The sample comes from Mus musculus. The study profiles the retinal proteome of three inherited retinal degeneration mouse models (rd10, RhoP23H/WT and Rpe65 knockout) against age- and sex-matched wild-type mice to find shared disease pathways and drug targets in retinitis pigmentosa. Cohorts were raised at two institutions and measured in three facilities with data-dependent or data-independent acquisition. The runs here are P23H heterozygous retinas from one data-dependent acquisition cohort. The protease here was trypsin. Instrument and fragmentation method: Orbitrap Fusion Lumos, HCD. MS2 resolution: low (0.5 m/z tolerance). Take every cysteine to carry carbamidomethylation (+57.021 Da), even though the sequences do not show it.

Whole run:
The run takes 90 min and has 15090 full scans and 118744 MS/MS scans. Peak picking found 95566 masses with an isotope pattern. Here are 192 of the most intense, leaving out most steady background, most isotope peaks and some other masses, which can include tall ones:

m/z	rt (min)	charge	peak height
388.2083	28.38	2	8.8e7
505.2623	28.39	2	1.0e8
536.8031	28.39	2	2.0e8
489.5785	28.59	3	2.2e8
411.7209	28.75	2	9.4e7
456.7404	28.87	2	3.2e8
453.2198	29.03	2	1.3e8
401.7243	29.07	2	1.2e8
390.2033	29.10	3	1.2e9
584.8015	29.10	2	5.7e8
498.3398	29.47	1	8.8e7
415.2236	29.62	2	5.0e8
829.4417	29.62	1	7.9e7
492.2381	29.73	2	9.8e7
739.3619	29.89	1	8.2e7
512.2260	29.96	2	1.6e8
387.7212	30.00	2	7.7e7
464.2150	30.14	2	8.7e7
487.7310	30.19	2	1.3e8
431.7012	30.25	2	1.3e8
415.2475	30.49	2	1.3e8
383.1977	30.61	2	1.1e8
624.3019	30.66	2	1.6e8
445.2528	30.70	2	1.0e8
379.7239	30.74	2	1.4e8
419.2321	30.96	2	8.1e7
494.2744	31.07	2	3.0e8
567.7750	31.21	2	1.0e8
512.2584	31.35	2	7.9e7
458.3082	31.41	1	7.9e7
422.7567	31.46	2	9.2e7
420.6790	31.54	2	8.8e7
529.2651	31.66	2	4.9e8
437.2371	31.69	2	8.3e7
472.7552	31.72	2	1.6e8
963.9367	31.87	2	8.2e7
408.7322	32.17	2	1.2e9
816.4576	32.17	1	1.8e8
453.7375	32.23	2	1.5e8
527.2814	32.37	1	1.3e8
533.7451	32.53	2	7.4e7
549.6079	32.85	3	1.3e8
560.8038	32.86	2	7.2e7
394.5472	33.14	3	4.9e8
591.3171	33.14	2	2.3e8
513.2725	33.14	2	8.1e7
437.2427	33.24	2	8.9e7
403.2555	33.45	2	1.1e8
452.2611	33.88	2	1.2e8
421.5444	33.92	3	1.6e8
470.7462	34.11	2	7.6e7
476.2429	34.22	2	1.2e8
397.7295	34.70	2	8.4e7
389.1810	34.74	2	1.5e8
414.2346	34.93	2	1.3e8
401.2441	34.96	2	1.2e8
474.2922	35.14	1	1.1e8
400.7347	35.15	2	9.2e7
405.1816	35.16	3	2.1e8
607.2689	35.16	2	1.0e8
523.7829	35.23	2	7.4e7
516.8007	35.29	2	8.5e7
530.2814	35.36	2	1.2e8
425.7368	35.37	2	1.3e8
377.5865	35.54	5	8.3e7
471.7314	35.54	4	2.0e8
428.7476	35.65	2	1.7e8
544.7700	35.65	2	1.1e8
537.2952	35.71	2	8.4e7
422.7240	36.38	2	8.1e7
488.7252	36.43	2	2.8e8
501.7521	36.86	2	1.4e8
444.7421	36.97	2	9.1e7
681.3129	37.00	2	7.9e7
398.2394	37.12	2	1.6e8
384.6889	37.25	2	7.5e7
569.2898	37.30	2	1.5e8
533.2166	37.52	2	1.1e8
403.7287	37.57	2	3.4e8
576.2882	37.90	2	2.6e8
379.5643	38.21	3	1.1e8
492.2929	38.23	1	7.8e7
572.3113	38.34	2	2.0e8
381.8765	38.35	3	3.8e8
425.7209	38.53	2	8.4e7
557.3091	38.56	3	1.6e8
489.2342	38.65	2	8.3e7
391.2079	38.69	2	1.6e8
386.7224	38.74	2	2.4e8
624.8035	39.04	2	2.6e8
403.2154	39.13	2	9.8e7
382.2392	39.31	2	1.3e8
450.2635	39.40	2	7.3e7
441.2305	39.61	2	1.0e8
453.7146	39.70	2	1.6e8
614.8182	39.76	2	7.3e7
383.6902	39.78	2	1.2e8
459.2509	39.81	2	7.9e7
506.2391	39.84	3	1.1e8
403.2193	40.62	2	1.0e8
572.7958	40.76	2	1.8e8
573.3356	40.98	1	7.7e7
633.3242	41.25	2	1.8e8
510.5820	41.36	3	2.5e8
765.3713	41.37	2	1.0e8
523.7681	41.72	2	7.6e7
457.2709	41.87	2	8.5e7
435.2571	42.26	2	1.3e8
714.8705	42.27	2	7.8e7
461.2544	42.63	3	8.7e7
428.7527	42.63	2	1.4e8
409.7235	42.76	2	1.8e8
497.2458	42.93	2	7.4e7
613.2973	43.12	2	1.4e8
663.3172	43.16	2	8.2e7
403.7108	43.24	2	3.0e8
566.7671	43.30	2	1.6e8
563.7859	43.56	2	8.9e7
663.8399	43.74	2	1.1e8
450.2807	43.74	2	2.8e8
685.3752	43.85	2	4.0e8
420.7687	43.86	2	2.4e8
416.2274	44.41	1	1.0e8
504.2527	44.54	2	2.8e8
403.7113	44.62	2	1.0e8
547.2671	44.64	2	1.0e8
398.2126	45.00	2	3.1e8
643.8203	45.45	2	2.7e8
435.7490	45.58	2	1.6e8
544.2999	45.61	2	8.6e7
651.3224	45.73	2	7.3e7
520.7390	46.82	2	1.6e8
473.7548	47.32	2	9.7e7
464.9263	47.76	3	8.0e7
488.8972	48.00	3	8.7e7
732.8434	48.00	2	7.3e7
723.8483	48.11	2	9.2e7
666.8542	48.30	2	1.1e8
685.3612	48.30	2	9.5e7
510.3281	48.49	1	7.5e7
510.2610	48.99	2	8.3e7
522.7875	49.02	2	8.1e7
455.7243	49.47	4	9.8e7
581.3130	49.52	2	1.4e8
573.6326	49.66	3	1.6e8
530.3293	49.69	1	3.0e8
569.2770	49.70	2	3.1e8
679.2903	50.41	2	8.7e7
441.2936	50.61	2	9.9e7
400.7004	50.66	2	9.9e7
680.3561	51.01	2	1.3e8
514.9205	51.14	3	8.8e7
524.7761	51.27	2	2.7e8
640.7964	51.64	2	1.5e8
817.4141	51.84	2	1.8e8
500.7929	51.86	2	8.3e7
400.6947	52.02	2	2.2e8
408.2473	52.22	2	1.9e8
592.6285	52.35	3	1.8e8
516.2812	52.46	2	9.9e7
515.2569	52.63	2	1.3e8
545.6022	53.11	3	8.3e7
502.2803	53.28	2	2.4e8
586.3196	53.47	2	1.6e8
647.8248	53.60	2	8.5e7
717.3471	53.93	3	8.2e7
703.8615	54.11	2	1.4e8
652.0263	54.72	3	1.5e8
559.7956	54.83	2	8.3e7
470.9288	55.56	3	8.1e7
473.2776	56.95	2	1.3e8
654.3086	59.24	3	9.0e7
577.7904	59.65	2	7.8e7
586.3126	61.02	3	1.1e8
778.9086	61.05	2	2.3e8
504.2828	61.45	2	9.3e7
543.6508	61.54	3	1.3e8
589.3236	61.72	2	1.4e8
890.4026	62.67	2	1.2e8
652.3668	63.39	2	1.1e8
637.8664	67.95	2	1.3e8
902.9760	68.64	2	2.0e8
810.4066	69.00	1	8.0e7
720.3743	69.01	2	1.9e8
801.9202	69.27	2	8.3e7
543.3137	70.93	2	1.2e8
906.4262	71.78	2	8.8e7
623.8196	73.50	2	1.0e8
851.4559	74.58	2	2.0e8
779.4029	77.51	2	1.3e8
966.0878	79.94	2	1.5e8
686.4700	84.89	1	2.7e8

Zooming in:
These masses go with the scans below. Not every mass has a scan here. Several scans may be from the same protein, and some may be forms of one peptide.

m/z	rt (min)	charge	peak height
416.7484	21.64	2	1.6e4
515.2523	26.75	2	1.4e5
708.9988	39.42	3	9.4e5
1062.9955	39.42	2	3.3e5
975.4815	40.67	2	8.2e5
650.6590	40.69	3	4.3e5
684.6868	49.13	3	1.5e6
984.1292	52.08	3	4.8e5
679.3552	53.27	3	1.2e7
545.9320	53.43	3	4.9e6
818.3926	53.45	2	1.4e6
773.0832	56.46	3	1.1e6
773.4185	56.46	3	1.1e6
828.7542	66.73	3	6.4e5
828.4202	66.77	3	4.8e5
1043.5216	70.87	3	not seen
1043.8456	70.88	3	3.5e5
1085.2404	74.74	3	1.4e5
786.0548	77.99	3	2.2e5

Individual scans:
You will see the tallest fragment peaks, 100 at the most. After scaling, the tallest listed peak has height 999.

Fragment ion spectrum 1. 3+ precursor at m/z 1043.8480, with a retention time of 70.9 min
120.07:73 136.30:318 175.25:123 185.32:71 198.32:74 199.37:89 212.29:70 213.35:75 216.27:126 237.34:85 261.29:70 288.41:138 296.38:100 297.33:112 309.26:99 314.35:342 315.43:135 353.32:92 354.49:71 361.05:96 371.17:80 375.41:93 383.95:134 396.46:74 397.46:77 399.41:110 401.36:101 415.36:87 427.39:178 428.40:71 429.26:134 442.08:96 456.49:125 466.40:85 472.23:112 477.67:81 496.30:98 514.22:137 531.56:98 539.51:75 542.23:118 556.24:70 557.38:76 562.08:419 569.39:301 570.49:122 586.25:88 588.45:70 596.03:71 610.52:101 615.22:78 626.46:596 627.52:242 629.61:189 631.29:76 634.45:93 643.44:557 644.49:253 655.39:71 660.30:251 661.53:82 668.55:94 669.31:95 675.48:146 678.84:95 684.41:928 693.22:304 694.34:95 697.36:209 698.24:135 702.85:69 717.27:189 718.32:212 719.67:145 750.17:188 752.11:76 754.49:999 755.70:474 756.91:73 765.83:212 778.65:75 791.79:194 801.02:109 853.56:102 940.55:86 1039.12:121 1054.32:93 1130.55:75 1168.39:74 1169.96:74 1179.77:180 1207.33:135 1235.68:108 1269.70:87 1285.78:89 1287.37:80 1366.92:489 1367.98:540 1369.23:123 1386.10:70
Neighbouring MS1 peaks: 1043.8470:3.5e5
What it could be: {"MDHFEGPPPNYVNTYPTDLSVGAGPAILR at M+1": "very low, 35%", "MDHFEGPPPNYVN(+0.98)TYPTDLSVGAGPAILR": "very low, 25%", "MDHFEGPPPN(+0.98)YVNTYPTDLSVGAGPAILR": "very low, 15%", "something unlisted": "very low, 25%"}
Protein: DmX-like protein 2 (Dmxl2, Q8BPN8), if the peptide is right
Explained peaks for the first candidate:
* 175.25 = y1 +R
* 401.36 = y3 +IL
* 472.23 = y4 +A
* 569.39 = y5 +P
* 626.46 = y6 +G
* 697.36 = y7 +A
* 754.49 = y8 +G
* 853.56 = y9 +V
* 427.39 = y9²⁺
* 940.55 = y10 +S
* 1269.70 = y13 +TDL
* 1366.92 = y14 +P
* 660.30 = b5
* 717.27 = b6 +G
* 456.49 = b8²⁺ +PP
* 562.08 = b10²⁺ +PN
* 643.44 = b11²⁺ +Y
* 693.22 = b12²⁺ +V
* 120.07 = F immonium
* 136.30 = Y immonium
* 570.49 = y5 13C
* 627.52 = y6 13C

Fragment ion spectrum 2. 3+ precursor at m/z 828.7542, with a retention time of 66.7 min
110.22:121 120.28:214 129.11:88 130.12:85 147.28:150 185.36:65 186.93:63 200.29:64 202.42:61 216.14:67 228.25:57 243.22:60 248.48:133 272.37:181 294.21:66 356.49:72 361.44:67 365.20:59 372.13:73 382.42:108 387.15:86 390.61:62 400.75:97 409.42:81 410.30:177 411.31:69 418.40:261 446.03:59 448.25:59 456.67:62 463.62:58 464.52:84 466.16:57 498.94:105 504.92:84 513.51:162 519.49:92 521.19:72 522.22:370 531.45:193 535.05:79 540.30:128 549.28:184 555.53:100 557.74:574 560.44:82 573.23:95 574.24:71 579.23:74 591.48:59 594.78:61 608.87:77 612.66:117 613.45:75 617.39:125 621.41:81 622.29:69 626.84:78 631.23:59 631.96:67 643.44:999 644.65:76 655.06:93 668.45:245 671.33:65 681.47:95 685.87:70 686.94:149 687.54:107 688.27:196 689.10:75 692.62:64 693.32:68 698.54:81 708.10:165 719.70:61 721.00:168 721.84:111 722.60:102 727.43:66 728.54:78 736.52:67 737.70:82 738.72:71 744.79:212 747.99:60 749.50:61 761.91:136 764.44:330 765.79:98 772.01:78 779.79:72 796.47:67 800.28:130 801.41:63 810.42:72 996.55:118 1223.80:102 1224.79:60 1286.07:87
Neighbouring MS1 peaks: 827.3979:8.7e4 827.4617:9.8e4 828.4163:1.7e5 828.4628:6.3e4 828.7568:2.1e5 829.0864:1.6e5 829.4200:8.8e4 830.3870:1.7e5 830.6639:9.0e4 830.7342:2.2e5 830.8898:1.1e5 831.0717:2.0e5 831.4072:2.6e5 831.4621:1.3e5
What it could be: {"SNAHYNLQN(+0.98)AFNLAEQHLGLTK": "low, 45%", "SNAHYNLQNAFNLAEQHLGLTK at M+1": "very low, 20%", "SNAHYN(+0.98)LQNAFNLAEQHLGLTK": "very low, 15%", "SNAHYNLQ(+0.98)NAFNLAEQHLGLTK": "very low, 5%", "something unlisted": "very low, 15%"}
Protein: Spectrin beta chain, non-erythrocytic 1 (Sptbn1, Q62261)
Explained peaks for the first candidate:
* 147.28 = y1 +K
* 248.48 = y2 +T
* 361.44 = y3 +L
* 418.40 = y4 +G
* 531.45 = y5 +L
* 668.45 = y6 +H
* 796.47 = y7 +Q
* 996.55 = y9 +AE
* 498.94 = y9²⁺
* 1223.80 = y11 +NL
* 612.66 = y11²⁺
* 685.87 = y12²⁺ +F
* 761.91 = y20³⁺
* 410.30 = b4
* 573.23 = b5 +Y
* 687.54 = b6 +N
* 400.75 = b7²⁺ +L
* 522.22 = b9²⁺ +QN(+0.98)
* 557.74 = b10²⁺ +A
* 688.27 = b12²⁺ +FN
* 744.79 = b13²⁺ +L
* 129.11 = y1-H2O
* 513.51 = y5-H2O or b9-H2O²⁺
* 110.22 = H immonium
* 120.28 = F immonium
* 411.31 = b4 13C
* 1224.79 = y11 13C

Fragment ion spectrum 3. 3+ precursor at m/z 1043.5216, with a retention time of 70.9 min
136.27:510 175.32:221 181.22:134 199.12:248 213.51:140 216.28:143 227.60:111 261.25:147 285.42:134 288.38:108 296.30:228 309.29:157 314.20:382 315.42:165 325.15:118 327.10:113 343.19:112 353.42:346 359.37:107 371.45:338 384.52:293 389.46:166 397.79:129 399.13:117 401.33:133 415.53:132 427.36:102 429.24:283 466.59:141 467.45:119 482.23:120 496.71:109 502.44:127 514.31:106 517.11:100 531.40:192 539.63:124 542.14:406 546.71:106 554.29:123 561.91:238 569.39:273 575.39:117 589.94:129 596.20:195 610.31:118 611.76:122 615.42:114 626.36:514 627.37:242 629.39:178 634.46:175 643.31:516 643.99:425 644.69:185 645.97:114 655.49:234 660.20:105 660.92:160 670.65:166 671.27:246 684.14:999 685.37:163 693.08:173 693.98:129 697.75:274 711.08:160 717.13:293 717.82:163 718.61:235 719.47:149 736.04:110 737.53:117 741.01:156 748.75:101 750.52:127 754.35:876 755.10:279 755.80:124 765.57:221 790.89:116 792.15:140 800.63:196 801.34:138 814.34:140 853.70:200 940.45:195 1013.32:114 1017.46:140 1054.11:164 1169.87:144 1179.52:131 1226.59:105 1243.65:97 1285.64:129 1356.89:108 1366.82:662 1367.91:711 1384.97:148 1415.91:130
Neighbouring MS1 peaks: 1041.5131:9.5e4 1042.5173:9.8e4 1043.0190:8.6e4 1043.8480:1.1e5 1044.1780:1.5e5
What it could be: {"MDHFEGPPPNYVNTYPTDLSVGAGPAILR": "high, 90%"}
Protein: DmX-like protein 2 (Dmxl2, Q8BPN8)
Explained peaks:
* 175.32 = y1 +R
* 288.38 = y2 +L
* 401.33 = y3 +I
* 569.39 = y5 +PA
* 626.36 = y6 +G
* 314.20 = y6²⁺
* 754.35 = y8 +GA
* 853.70 = y9 +V
* 940.45 = y10 +S
* 1366.82 = y14
* 684.14 = y14²⁺
* 765.57 = y15²⁺ +Y
* 531.40 = b4
* 660.20 = b5 +E
* 717.13 = b6 +G
* 359.37 = b6²⁺
* 814.34 = b7 +P
* 561.91 = b10²⁺ +PPN
* 1285.64 = b11 +Y
* 643.31 = b11²⁺
* 693.08 = b12²⁺ +V
* 800.63 = b14²⁺ +NT
* 136.27 = Y immonium
* 627.37 = y6 13C
* 1367.91 = y14 13C

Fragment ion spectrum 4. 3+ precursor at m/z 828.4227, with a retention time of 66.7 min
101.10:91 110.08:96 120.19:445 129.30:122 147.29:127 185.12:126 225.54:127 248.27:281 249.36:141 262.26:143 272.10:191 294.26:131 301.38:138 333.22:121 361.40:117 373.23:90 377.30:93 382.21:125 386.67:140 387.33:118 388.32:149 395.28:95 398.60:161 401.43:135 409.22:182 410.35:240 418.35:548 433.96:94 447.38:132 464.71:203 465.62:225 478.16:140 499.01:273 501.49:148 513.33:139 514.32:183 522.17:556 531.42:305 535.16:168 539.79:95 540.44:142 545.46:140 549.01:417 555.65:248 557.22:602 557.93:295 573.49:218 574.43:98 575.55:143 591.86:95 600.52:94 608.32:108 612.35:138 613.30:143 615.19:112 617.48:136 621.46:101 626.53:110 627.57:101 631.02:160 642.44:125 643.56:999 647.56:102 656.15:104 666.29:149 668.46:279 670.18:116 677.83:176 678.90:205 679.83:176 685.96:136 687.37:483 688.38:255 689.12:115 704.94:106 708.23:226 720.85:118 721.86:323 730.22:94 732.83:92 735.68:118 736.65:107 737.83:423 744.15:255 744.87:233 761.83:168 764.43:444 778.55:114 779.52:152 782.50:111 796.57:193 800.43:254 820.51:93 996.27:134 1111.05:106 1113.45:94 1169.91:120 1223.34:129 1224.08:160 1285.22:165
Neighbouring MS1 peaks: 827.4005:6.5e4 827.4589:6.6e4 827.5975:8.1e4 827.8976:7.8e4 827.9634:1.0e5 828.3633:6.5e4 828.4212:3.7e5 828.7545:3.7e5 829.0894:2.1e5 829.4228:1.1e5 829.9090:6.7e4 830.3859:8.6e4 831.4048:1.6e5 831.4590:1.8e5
What it could be: {"SNAHYNLQNAFNLAEQHLGLTK": "very high, 99%"}
Protein: Spectrin beta chain, non-erythrocytic 1 (Sptbn1, Q62261)
Explained peaks:
* 147.29 = y1 +K
* 248.27 = y2 +T
* 361.40 = y3 +L
* 418.35 = y4 +G
* 531.42 = y5 +L
* 668.46 = y6 +H
* 796.57 = y7 +Q
* 499.01 = y9²⁺ +AE
* 612.35 = y11²⁺ +NL
* 685.96 = y12²⁺ +F
* 721.86 = y13²⁺ +A
* 737.83 = y19³⁺
* 410.35 = b4
* 687.37 = b6 +YN
* 800.43 = b7 +L
* 522.17 = b9²⁺ +QN
* 557.22 = b10²⁺ +A
* 631.02 = b11²⁺ +F
* 779.52 = y7-NH3
* 185.12 = b2-NH3
* 382.21 = a4
* 778.55 = y14²⁺ or y7-H2O
* 110.08 = H immonium
* 120.19 = F immonium
* 688.38 = b6 13C

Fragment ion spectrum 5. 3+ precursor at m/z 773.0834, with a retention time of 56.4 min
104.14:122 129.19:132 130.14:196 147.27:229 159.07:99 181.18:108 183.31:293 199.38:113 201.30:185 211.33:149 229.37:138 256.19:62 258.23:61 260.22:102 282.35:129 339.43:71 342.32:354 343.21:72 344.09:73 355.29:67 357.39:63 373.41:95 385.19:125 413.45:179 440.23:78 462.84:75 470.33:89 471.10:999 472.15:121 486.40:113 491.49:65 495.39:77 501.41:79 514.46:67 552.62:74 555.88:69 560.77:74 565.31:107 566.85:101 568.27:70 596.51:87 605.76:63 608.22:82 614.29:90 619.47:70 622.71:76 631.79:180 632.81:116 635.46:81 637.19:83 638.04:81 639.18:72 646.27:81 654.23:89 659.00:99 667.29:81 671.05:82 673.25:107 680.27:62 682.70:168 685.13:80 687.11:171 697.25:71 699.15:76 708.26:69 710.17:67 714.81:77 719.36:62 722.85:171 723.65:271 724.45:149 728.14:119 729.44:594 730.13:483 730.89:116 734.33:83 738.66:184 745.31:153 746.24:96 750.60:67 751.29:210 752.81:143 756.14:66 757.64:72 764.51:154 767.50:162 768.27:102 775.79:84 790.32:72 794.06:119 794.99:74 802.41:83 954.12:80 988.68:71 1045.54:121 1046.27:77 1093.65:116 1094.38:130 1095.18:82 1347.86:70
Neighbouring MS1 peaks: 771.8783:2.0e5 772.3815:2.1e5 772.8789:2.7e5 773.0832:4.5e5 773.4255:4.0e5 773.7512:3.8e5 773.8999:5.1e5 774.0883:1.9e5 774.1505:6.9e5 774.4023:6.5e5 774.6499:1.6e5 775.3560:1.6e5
What it could be: {"MPLATSTDHGHNLQTVQLLIK": "very high, 99%"}
Protein: Spectrin beta chain, non-erythrocytic 1 (Sptbn1, Q62261)
Explained peaks:
* 147.27 = y1 +K
* 260.22 = y2 +I
* 373.41 = y3 +L
* 357.39 = y6²⁺ +VQL
* 654.23 = y11²⁺
* 682.70 = y12²⁺ +G
* 751.29 = y13²⁺ +H
* 988.68 = y18²⁺
* 1045.54 = y19²⁺ +L
* 1093.65 = y20²⁺ +P
* 729.44 = y20³⁺
* 229.37 = b2 +MP
* 342.32 = b3 +L
* 413.45 = b4 +A
* 514.46 = b5 +T
* 631.79 = b12²⁺
* 752.81 = b14²⁺ +LQ
* 687.11 = b19³⁺
* 129.19 = y1-H2O
* 211.33 = b2-H2O
* 794.06 = b15-H2O²⁺
* 201.30 = a2
* 486.40 = y4 or a5
* 767.50 = parent-H2O³⁺
* 104.14 = M immonium

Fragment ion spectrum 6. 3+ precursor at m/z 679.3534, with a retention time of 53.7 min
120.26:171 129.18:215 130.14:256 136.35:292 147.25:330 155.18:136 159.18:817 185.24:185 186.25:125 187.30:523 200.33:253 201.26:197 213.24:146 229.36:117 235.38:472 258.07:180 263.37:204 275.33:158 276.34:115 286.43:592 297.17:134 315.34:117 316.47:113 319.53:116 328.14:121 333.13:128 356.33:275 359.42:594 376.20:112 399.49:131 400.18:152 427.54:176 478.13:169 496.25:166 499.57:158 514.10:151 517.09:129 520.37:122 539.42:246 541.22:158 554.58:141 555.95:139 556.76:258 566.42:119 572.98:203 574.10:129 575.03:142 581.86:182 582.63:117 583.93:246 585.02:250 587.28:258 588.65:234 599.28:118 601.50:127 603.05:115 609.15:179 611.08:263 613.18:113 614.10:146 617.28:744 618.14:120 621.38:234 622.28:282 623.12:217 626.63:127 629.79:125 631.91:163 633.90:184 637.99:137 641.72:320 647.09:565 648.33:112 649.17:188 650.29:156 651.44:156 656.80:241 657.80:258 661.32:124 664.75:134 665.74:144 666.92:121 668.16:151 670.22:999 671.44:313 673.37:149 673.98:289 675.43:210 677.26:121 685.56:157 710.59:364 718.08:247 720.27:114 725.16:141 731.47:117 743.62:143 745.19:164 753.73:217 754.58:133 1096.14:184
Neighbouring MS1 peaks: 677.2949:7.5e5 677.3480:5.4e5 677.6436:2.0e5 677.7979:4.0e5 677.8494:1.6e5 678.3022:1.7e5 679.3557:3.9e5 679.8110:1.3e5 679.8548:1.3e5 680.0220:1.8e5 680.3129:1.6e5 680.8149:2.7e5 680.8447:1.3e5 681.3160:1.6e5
What it could be: {"SVVLMSHLGRPDGVPMPDK at M+1": "high, 90%"}
Protein: Phosphoglycerate kinase 1 (Pgk1, P09411)
Explained peaks:
* 147.25 = y1 +K
* 359.42 = y3 +PD
* 587.28 = y5 +PM
* 743.62 = y7 +GV
* 556.76 = y10²⁺ +RPD
* 585.02 = y11²⁺ +G
* 641.72 = y12²⁺ +L
* 753.73 = y14²⁺ +SH
* 187.30 = b2 +SV
* 286.43 = b3 +V
* 399.49 = b4 +L
* 541.22 = b10²⁺
* 647.09 = b12²⁺ +PD
* 675.43 = b13²⁺ +G
* 725.16 = b14²⁺ +V
* 159.18 = a2
* 617.28 = y17³⁺ or b6
* 673.37 = parent-H2O³⁺

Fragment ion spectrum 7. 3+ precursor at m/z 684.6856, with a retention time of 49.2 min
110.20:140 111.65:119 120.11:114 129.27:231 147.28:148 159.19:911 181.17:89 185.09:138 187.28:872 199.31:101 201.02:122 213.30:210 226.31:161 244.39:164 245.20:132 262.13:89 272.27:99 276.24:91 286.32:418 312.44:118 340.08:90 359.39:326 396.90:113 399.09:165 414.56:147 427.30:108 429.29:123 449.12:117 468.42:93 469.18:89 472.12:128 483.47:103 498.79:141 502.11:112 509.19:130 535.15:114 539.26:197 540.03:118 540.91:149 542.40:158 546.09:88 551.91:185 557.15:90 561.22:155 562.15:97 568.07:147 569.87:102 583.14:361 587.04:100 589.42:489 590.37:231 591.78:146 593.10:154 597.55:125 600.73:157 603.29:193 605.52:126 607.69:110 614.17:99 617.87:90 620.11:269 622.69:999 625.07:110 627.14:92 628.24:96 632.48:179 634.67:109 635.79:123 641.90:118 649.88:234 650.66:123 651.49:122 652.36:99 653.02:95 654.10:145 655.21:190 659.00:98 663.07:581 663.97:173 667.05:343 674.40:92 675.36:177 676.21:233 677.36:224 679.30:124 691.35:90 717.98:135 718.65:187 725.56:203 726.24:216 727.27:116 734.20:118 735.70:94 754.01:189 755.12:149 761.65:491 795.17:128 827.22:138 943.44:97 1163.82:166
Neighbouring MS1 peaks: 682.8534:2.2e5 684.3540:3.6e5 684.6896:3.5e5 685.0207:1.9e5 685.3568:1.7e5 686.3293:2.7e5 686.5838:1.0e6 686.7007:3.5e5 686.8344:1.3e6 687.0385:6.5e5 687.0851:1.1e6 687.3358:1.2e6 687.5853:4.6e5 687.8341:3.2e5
What it could be: {"SVVLMSHLGRPDGVPM(+15.99)PDK at M+1": "high, 90%"}
Protein: Phosphoglycerate kinase 1 (Pgk1, P09411)
Explained peaks:
* 147.28 = y1 +K
* 262.13 = y2 +D
* 359.39 = y3 +P
* 603.29 = y5 +PM(+15.99)
* 593.10 = y11²⁺
* 717.98 = y13²⁺ +HL
* 761.65 = y14²⁺ +S
* 827.22 = y15²⁺ +M
* 622.69 = y17³⁺ +VL
* 187.28 = b2 +SV
* 286.32 = b3 +V
* 540.91 = b10²⁺
* 129.27 = y1-H2O
* 159.19 = a2
* 589.42 = b11²⁺ or y16³⁺
* 110.20 = H immonium

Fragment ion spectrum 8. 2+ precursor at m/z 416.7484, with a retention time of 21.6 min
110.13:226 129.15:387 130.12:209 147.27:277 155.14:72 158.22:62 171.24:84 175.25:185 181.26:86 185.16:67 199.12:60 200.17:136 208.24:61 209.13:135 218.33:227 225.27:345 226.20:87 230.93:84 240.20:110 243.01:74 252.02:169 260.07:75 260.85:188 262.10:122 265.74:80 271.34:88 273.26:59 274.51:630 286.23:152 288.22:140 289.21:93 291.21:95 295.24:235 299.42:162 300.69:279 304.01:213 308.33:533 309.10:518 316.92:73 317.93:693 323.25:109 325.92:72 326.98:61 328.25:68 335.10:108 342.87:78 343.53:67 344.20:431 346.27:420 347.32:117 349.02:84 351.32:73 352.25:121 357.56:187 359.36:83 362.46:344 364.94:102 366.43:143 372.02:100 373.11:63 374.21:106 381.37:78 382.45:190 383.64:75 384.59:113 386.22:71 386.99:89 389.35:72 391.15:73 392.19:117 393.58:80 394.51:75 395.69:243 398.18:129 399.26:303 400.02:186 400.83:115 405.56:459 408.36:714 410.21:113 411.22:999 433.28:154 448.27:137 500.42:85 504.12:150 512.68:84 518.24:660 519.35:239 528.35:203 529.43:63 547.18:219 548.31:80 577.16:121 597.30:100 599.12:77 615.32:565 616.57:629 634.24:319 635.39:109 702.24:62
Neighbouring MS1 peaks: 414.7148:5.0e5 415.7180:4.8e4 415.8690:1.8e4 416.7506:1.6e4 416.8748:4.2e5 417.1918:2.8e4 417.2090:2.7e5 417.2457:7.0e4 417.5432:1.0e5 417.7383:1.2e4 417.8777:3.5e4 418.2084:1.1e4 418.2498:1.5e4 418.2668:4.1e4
What it could be: {"SEAKKAAK": "moderate, 80%", "QALSSKAK": "very low, 10%"}
More than one sequence is compatible with the scan.
Explained peaks for the first candidate:
* 147.27 = y1 +K
* 218.33 = y2 +A
* 616.57 = y6
* 288.22 = b3 +SEA
* 615.32 = b6 +KKA
* 129.15 = y1-H2O
* 199.12 = b2-H2O

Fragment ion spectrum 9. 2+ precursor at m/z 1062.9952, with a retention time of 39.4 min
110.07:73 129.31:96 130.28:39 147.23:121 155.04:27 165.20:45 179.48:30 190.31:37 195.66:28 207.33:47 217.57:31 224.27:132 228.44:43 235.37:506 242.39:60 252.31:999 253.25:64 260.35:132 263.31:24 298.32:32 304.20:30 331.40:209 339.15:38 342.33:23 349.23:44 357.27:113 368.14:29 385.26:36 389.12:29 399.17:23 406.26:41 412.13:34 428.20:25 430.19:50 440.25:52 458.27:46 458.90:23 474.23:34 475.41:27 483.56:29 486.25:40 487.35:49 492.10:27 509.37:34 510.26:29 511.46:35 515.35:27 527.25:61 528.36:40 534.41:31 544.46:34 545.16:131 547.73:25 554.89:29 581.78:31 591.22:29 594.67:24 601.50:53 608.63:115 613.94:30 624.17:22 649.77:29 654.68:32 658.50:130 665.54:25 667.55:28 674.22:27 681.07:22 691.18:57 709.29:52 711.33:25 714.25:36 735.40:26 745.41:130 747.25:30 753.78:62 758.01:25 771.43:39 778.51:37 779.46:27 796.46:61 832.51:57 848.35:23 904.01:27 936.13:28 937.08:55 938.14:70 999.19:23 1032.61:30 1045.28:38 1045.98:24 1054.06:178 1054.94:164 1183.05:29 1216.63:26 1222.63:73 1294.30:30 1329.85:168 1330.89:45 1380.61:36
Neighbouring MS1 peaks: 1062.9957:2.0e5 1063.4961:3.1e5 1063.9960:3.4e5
What it could be: {"NHPGSDTSPEAEASSGGGGVALK": "very high, 99%"}
Protein: Large neutral amino acids transporter small subunit 2 (Slc7a8, Q9QXW9)
Explained peaks:
* 147.23 = y1 +K
* 260.35 = y2 +L
* 331.40 = y3 +A
* 544.46 = y6 +GGV
* 601.50 = y7 +G
* 658.50 = y8 +G
* 745.41 = y9 +S
* 832.51 = y10 +S
* 1032.61 = y12 +EA
* 1329.85 = y15 +PEA
* 252.31 = b2 +NH
* 349.23 = b3 +P
* 406.26 = b4 +G
* 796.46 = b8
* 1222.63 = b12
* 1380.61 = b14 +AS
* 129.31 = y1-H2O
* 242.39 = y2-H2O
* 778.51 = b8-H2O
* 224.27 = a2
* 235.37 = y5-H2O²⁺ or b2-NH3
* 1054.06 = parent-H2O²⁺
* 1330.89 = y15 13C

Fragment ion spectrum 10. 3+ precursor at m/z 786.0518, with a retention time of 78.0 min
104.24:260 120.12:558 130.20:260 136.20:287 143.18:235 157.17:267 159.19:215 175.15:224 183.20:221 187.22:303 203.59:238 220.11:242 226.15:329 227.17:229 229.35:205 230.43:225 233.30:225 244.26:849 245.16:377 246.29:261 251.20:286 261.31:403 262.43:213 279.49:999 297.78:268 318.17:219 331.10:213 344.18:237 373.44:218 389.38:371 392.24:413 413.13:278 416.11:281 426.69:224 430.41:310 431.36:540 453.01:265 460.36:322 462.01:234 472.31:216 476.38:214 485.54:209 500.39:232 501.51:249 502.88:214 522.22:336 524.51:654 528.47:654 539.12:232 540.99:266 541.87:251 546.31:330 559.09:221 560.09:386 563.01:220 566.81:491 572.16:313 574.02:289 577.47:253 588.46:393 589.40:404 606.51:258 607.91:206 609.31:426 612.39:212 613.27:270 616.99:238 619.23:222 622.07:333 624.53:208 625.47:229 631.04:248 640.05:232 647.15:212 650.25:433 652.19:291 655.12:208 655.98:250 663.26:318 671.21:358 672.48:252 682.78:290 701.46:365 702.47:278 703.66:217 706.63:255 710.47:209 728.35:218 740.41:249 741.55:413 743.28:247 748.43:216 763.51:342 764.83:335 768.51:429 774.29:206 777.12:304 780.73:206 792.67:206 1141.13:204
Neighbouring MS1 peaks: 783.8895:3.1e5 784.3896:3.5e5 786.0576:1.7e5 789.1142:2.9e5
What it could be: {"GVSGDREENSFSLNSSISSARR at M+1": "very high, 98%"}
Protein: Microtubule-associated protein 2 (Map2, P20357)
Explained peaks:
* 175.15 = y1 +R
* 331.10 = y2 +R
* 589.40 = y11²⁺
* 663.26 = y12²⁺ +F
* 706.63 = y13²⁺ +S
* 763.51 = y14²⁺ +N
* 244.26 = b3 +GVS
* 416.11 = b5 +GD
* 572.16 = b6 +R
* 701.46 = b7 +E
* 226.15 = b3-H2O
* 157.17 = b2 or y1-H2O
* 120.12 = F immonium

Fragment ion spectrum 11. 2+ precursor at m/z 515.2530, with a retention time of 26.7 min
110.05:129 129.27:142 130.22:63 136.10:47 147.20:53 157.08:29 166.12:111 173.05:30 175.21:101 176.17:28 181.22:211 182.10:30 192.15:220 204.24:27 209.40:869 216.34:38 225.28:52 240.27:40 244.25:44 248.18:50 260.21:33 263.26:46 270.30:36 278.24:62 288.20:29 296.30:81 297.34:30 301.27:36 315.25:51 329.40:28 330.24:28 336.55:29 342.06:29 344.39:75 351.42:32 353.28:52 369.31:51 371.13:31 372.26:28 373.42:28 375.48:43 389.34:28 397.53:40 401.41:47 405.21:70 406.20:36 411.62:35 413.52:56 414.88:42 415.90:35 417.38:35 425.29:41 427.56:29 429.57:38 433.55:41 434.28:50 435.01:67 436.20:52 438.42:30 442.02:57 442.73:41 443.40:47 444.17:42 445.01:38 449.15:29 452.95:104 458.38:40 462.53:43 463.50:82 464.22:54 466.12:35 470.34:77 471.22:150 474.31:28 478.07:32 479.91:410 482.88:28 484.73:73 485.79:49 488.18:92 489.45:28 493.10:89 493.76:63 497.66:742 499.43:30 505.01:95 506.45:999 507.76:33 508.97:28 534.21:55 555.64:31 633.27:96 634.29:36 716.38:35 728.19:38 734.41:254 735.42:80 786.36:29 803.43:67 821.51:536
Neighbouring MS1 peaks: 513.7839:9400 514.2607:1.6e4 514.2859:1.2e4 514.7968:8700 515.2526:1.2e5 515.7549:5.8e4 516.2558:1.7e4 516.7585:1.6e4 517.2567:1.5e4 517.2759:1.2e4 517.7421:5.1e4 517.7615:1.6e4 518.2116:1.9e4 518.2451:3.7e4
What it could be: {"AHSTVETER": "very high, 99%"}
Protein: DmX-like protein 2 (Dmxl2, Q8BPN8)
Explained peaks:
* 175.21 = y1 +R
* 405.21 = y3 +TE
* 633.27 = y5 +VE
* 734.41 = y6 +T
* 821.51 = y7 +S
* 479.91 = y8²⁺ +H
* 209.40 = b2 +AH
* 296.30 = b3 +S
* 278.24 = b3-H2O
* 181.22 = a2
* 506.45 = parent-H2O²⁺
* 110.05 = H immonium
* 634.29 = y5 13C
* 735.42 = y6 13C

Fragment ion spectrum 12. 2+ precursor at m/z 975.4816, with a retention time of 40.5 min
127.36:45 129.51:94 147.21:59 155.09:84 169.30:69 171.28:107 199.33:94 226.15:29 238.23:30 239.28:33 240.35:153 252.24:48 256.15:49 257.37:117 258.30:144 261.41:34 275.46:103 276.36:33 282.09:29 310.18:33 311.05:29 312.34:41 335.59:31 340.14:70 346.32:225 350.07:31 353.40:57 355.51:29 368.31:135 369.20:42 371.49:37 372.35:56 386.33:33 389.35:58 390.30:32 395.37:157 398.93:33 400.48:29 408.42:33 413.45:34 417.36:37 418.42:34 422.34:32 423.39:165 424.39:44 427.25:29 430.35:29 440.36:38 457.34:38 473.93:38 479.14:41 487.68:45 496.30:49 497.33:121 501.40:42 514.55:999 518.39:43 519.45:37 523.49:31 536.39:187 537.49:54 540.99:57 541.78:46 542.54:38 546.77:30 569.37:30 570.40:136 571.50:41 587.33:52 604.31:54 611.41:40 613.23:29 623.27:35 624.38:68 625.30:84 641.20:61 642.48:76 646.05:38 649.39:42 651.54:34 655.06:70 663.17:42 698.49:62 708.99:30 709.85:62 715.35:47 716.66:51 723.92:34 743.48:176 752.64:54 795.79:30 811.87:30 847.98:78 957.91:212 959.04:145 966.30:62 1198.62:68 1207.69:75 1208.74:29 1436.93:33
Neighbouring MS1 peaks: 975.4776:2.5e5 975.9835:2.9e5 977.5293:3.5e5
What it could be: {"TPGPPSSQGSPVDTQPAAQK": "very high, 99%"}
Protein: Synaptojanin-1 (Synj1, Q8CHC4)
Explained peaks:
* 147.21 = y1 +K
* 275.46 = y2 +Q
* 346.32 = y3 +A
* 417.36 = y4 +A
* 514.55 = y5 +P
* 642.48 = y6 +Q
* 743.48 = y7 +T
* 957.91 = y9 +VD
* 1198.62 = y12 +GSP
* 199.33 = b2 +TP
* 256.15 = b3 +G
* 353.40 = b4 +P
* 752.64 = b8
* 1207.69 = b13
* 1436.93 = b15 +TQ
* 257.37 = y2-H2O
* 258.30 = y2-NH3
* 497.33 = y5-NH3
* 238.23 = b3-H2O
* 171.28 = a2
* 422.34 = a5
* 959.04 = y9 13C
* 1208.74 = b13 13C

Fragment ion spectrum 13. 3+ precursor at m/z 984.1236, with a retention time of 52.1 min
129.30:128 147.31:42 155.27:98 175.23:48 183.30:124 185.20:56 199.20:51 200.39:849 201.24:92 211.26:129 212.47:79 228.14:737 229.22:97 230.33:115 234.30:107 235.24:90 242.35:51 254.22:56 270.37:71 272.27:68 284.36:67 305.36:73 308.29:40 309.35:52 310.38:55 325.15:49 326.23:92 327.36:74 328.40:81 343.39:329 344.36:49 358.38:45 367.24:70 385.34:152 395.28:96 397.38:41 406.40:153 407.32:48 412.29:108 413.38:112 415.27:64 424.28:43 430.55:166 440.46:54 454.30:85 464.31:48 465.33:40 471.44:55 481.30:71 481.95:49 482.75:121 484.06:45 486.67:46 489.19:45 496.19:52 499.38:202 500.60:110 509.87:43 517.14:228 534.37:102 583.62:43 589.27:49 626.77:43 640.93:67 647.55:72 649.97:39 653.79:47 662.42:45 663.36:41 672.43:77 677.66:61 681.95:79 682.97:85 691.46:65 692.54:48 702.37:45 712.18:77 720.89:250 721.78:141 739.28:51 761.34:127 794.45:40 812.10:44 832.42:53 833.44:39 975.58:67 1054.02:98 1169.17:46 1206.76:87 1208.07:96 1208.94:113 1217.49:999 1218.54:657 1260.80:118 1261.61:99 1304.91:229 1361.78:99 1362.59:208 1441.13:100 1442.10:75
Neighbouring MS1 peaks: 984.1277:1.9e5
What it could be: unidentified

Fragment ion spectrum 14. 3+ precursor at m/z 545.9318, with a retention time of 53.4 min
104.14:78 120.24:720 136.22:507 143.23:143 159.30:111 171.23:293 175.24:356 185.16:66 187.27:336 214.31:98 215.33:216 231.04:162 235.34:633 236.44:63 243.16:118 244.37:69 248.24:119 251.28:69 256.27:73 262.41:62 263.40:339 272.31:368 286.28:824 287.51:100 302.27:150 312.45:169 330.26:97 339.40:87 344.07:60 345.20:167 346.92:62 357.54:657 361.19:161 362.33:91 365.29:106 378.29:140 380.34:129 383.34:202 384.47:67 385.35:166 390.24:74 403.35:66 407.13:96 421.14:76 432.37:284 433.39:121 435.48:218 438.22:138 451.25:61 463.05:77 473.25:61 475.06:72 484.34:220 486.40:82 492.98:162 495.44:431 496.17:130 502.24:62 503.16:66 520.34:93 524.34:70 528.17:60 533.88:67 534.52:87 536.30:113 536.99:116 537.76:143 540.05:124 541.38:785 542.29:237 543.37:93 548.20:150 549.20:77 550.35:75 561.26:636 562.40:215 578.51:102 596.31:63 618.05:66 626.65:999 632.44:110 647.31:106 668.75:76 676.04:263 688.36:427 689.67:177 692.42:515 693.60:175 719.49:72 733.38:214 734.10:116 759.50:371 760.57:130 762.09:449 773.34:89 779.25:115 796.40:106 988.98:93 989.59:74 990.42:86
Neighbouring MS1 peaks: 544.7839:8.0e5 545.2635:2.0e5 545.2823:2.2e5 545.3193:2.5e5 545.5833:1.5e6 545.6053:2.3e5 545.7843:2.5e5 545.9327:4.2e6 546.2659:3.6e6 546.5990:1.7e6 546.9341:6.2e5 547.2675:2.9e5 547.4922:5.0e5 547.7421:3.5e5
What it could be: {"LGDVYVN(+0.98)DAFGTAHR": "high, 85%", "something unlisted": "very low, 15%"}
Protein: Phosphoglycerate kinase 1 (Pgk1, P09411) (or a close relative)
Explained peaks:
* 175.24 = y1 +R
* 383.34 = y3 +AH
* 484.34 = y4 +T
* 541.38 = y5 +G
* 688.36 = y6 +F
* 759.50 = y7 +A
* 380.34 = y7²⁺
* 989.59 = y9 +N(+0.98)D
* 495.44 = y9²⁺
* 626.65 = y11²⁺ +YV
* 676.04 = y12²⁺ +V
* 733.38 = y13²⁺ +D
* 762.09 = y14²⁺ +G
* 171.23 = b2 +LG
* 286.28 = b3 +D
* 385.35 = b4 +V
* 475.06 = b9²⁺
* 365.29 = y3-H2O
* 524.34 = y5-NH3
* 143.23 = a2
* 520.34 = a5
* 120.24 = F immonium
* 136.22 = Y immonium
* 384.47 = y3 13C
* 542.29 = y5 13C
* 760.57 = y7 13C

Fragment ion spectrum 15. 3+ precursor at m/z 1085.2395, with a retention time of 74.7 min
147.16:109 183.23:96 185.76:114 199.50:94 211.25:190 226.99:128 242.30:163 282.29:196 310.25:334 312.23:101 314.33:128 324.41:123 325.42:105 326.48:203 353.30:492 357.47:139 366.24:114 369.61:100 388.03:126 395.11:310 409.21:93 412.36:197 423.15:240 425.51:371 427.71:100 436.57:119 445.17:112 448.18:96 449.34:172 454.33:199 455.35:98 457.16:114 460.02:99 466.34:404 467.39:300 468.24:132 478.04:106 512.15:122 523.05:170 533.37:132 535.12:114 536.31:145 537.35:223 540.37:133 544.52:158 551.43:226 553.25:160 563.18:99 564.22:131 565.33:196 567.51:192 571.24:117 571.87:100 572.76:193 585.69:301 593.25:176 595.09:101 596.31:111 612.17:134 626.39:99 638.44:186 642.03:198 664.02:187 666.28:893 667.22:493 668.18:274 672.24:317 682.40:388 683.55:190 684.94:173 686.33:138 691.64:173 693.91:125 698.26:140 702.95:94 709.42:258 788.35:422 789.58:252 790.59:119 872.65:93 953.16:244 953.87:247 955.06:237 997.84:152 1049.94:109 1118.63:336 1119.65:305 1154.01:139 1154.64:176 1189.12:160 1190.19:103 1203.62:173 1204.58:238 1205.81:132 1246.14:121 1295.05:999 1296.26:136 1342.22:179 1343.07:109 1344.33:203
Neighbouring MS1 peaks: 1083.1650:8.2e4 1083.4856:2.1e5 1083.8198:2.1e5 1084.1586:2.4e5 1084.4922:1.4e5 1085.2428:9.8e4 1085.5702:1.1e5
What it could be: {"LQDPLVPIAAPTMPPSGPQPN(+0.98)LETPPQPPPR": "low, 55%", "LQDPLVPIAAPTMPPSGPQ(+0.98)PNLETPPQPPPR": "very low, 35%", "something unlisted": "very low, 10%"}
The doubt is over which residue is modified.
Protein: Synaptojanin-1 (Synj1, Q8CHC4)
Explained peaks for the first candidate:
* 466.34 = y4
* 788.35 = y7 +PPQ
* 395.11 = y7²⁺
* 672.24 = y12²⁺
* 953.87 = y18²⁺
* 1154.01 = y22²⁺
* 1246.14 = y24²⁺ +IA
* 1295.05 = y25²⁺ +P
* 1344.33 = y26²⁺ +V
* 454.33 = b4
* 666.28 = b6 +LV
* 448.18 = y4-H2O
* 1118.63 = y21²⁺ or b22²⁺
* 667.22 = b6 13C

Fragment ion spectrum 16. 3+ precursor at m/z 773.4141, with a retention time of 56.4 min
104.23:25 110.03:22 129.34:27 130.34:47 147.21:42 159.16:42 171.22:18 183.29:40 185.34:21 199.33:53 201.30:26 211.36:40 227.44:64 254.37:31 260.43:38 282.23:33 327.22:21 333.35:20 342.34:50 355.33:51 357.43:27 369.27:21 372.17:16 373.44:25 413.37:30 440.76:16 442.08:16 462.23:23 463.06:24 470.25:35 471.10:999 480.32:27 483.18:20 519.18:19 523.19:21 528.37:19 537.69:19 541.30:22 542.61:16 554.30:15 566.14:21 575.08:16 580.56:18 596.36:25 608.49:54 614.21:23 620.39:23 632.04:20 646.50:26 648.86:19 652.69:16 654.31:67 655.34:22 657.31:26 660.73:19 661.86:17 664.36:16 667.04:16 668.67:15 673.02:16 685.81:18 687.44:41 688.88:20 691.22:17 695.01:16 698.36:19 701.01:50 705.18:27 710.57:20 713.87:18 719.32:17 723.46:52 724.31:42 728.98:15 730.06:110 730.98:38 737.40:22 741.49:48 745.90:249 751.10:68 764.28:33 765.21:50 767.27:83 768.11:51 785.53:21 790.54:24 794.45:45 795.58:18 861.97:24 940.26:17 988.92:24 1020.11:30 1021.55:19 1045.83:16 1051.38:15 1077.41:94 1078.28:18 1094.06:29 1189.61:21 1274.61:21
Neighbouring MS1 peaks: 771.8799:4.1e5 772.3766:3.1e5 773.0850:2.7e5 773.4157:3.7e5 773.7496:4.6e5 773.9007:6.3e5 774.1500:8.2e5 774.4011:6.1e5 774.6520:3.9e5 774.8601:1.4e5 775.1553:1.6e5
Relative to scan 5, this peptide measures about 0.99 Da heavier. Shared peaks include scan 5's b3, b4, y1, y3 and y20²⁺.
What it could be: {"MPLATSTDHGHN(+0.98)LQTVQLLIK": "moderate, 80%", "MPLATSTDHGHNLQ(+0.98)TVQLLIK": "very low, 5%", "something unlisted": "very low, 15%"}
The doubt is over which residue is modified.
Protein: Spectrin beta chain, non-erythrocytic 1 (Sptbn1, Q62261)
Explained peaks for the first candidate:
* 147.21 = y1 +K
* 373.44 = y3 +LI
* 1094.06 = y20²⁺
* 730.06 = y20³⁺
* 342.34 = b3 +MPL
* 413.37 = b4 +A
* 688.88 = b13²⁺
* 1077.41 = b20-H2O²⁺
* 767.27 = parent-H2O³⁺
* 110.03 = H immonium

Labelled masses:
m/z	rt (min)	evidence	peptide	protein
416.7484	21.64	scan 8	SEAKKAAK (uncertain)	-
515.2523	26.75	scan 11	AHSTVETER	Dmxl2
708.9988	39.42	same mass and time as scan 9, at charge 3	NHPGSDTSPEAEASSGGGGVALK	Slc7a8
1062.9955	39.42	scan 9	NHPGSDTSPEAEASSGGGGVALK	Slc7a8
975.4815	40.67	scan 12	TPGPPSSQGSPVDTQPAAQK	Synj1
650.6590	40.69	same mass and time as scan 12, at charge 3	TPGPPSSQGSPVDTQPAAQK	Synj1
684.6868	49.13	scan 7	SVVLMSHLGRPDGVPM(+15.99)PDK at M+1	Pgk1
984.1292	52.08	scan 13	unlabelled	-
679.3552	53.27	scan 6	SVVLMSHLGRPDGVPMPDK at M+1	Pgk1
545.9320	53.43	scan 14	LGDVYVN(+0.98)DAFGTAHR	Pgk1 (or a close relative)
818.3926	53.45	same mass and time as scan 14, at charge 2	LGDVYVN(+0.98)DAFGTAHR	Pgk1 (or a close relative)
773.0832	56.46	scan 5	MPLATSTDHGHNLQTVQLLIK	Sptbn1
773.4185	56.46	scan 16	MPLATSTDHGHN(+0.98)LQTVQLLIK (site uncertain)	Sptbn1
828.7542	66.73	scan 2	SNAHYNLQN(+0.98)AFNLAEQHLGLTK (modification uncertain)	Sptbn1
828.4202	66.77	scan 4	SNAHYNLQNAFNLAEQHLGLTK	Sptbn1
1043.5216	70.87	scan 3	MDHFEGPPPNYVNTYPTDLSVGAGPAILR	Dmxl2
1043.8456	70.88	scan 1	MDHFEGPPPNYVNTYPTDLSVGAGPAILR at M+1 (only a guess)	Dmxl2, if the peptide is right
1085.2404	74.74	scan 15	LQDPLVPIAAPTMPPSGPQPN(+0.98)LETPPQPPPR (site uncertain)	Synj1
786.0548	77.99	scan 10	GVSGDREENSFSLNSSISSARR at M+1	Map2

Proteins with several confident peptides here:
- Scans 2, 4, 5 and 16: 2 peptides of Spectrin beta chain, non-erythrocytic 1 (Sptbn1, Q62261). These scans cover residues 228-249 and 1505-1525 of its 2363 residues.
- Scans 3 and 11: 2 peptides of DmX-like protein 2 (Dmxl2, Q8BPN8). These scans cover residues 2096-2104 and 2557-2585 of its 3032 residues. Scan 1 may belong here too.
- Scans 6, 7 and 14: 2 peptides of Phosphoglycerate kinase 1 (Pgk1, P09411). These scans cover residues 57-75 and 157-171 of its 417 residues. 1 of the peptides could also come from a close relative.
- Scans 12 and 15: 2 peptides of Synaptojanin-1 (Synj1, Q8CHC4). These scans cover residues 1075-1094 and 1257-1287 of its 1574 residues.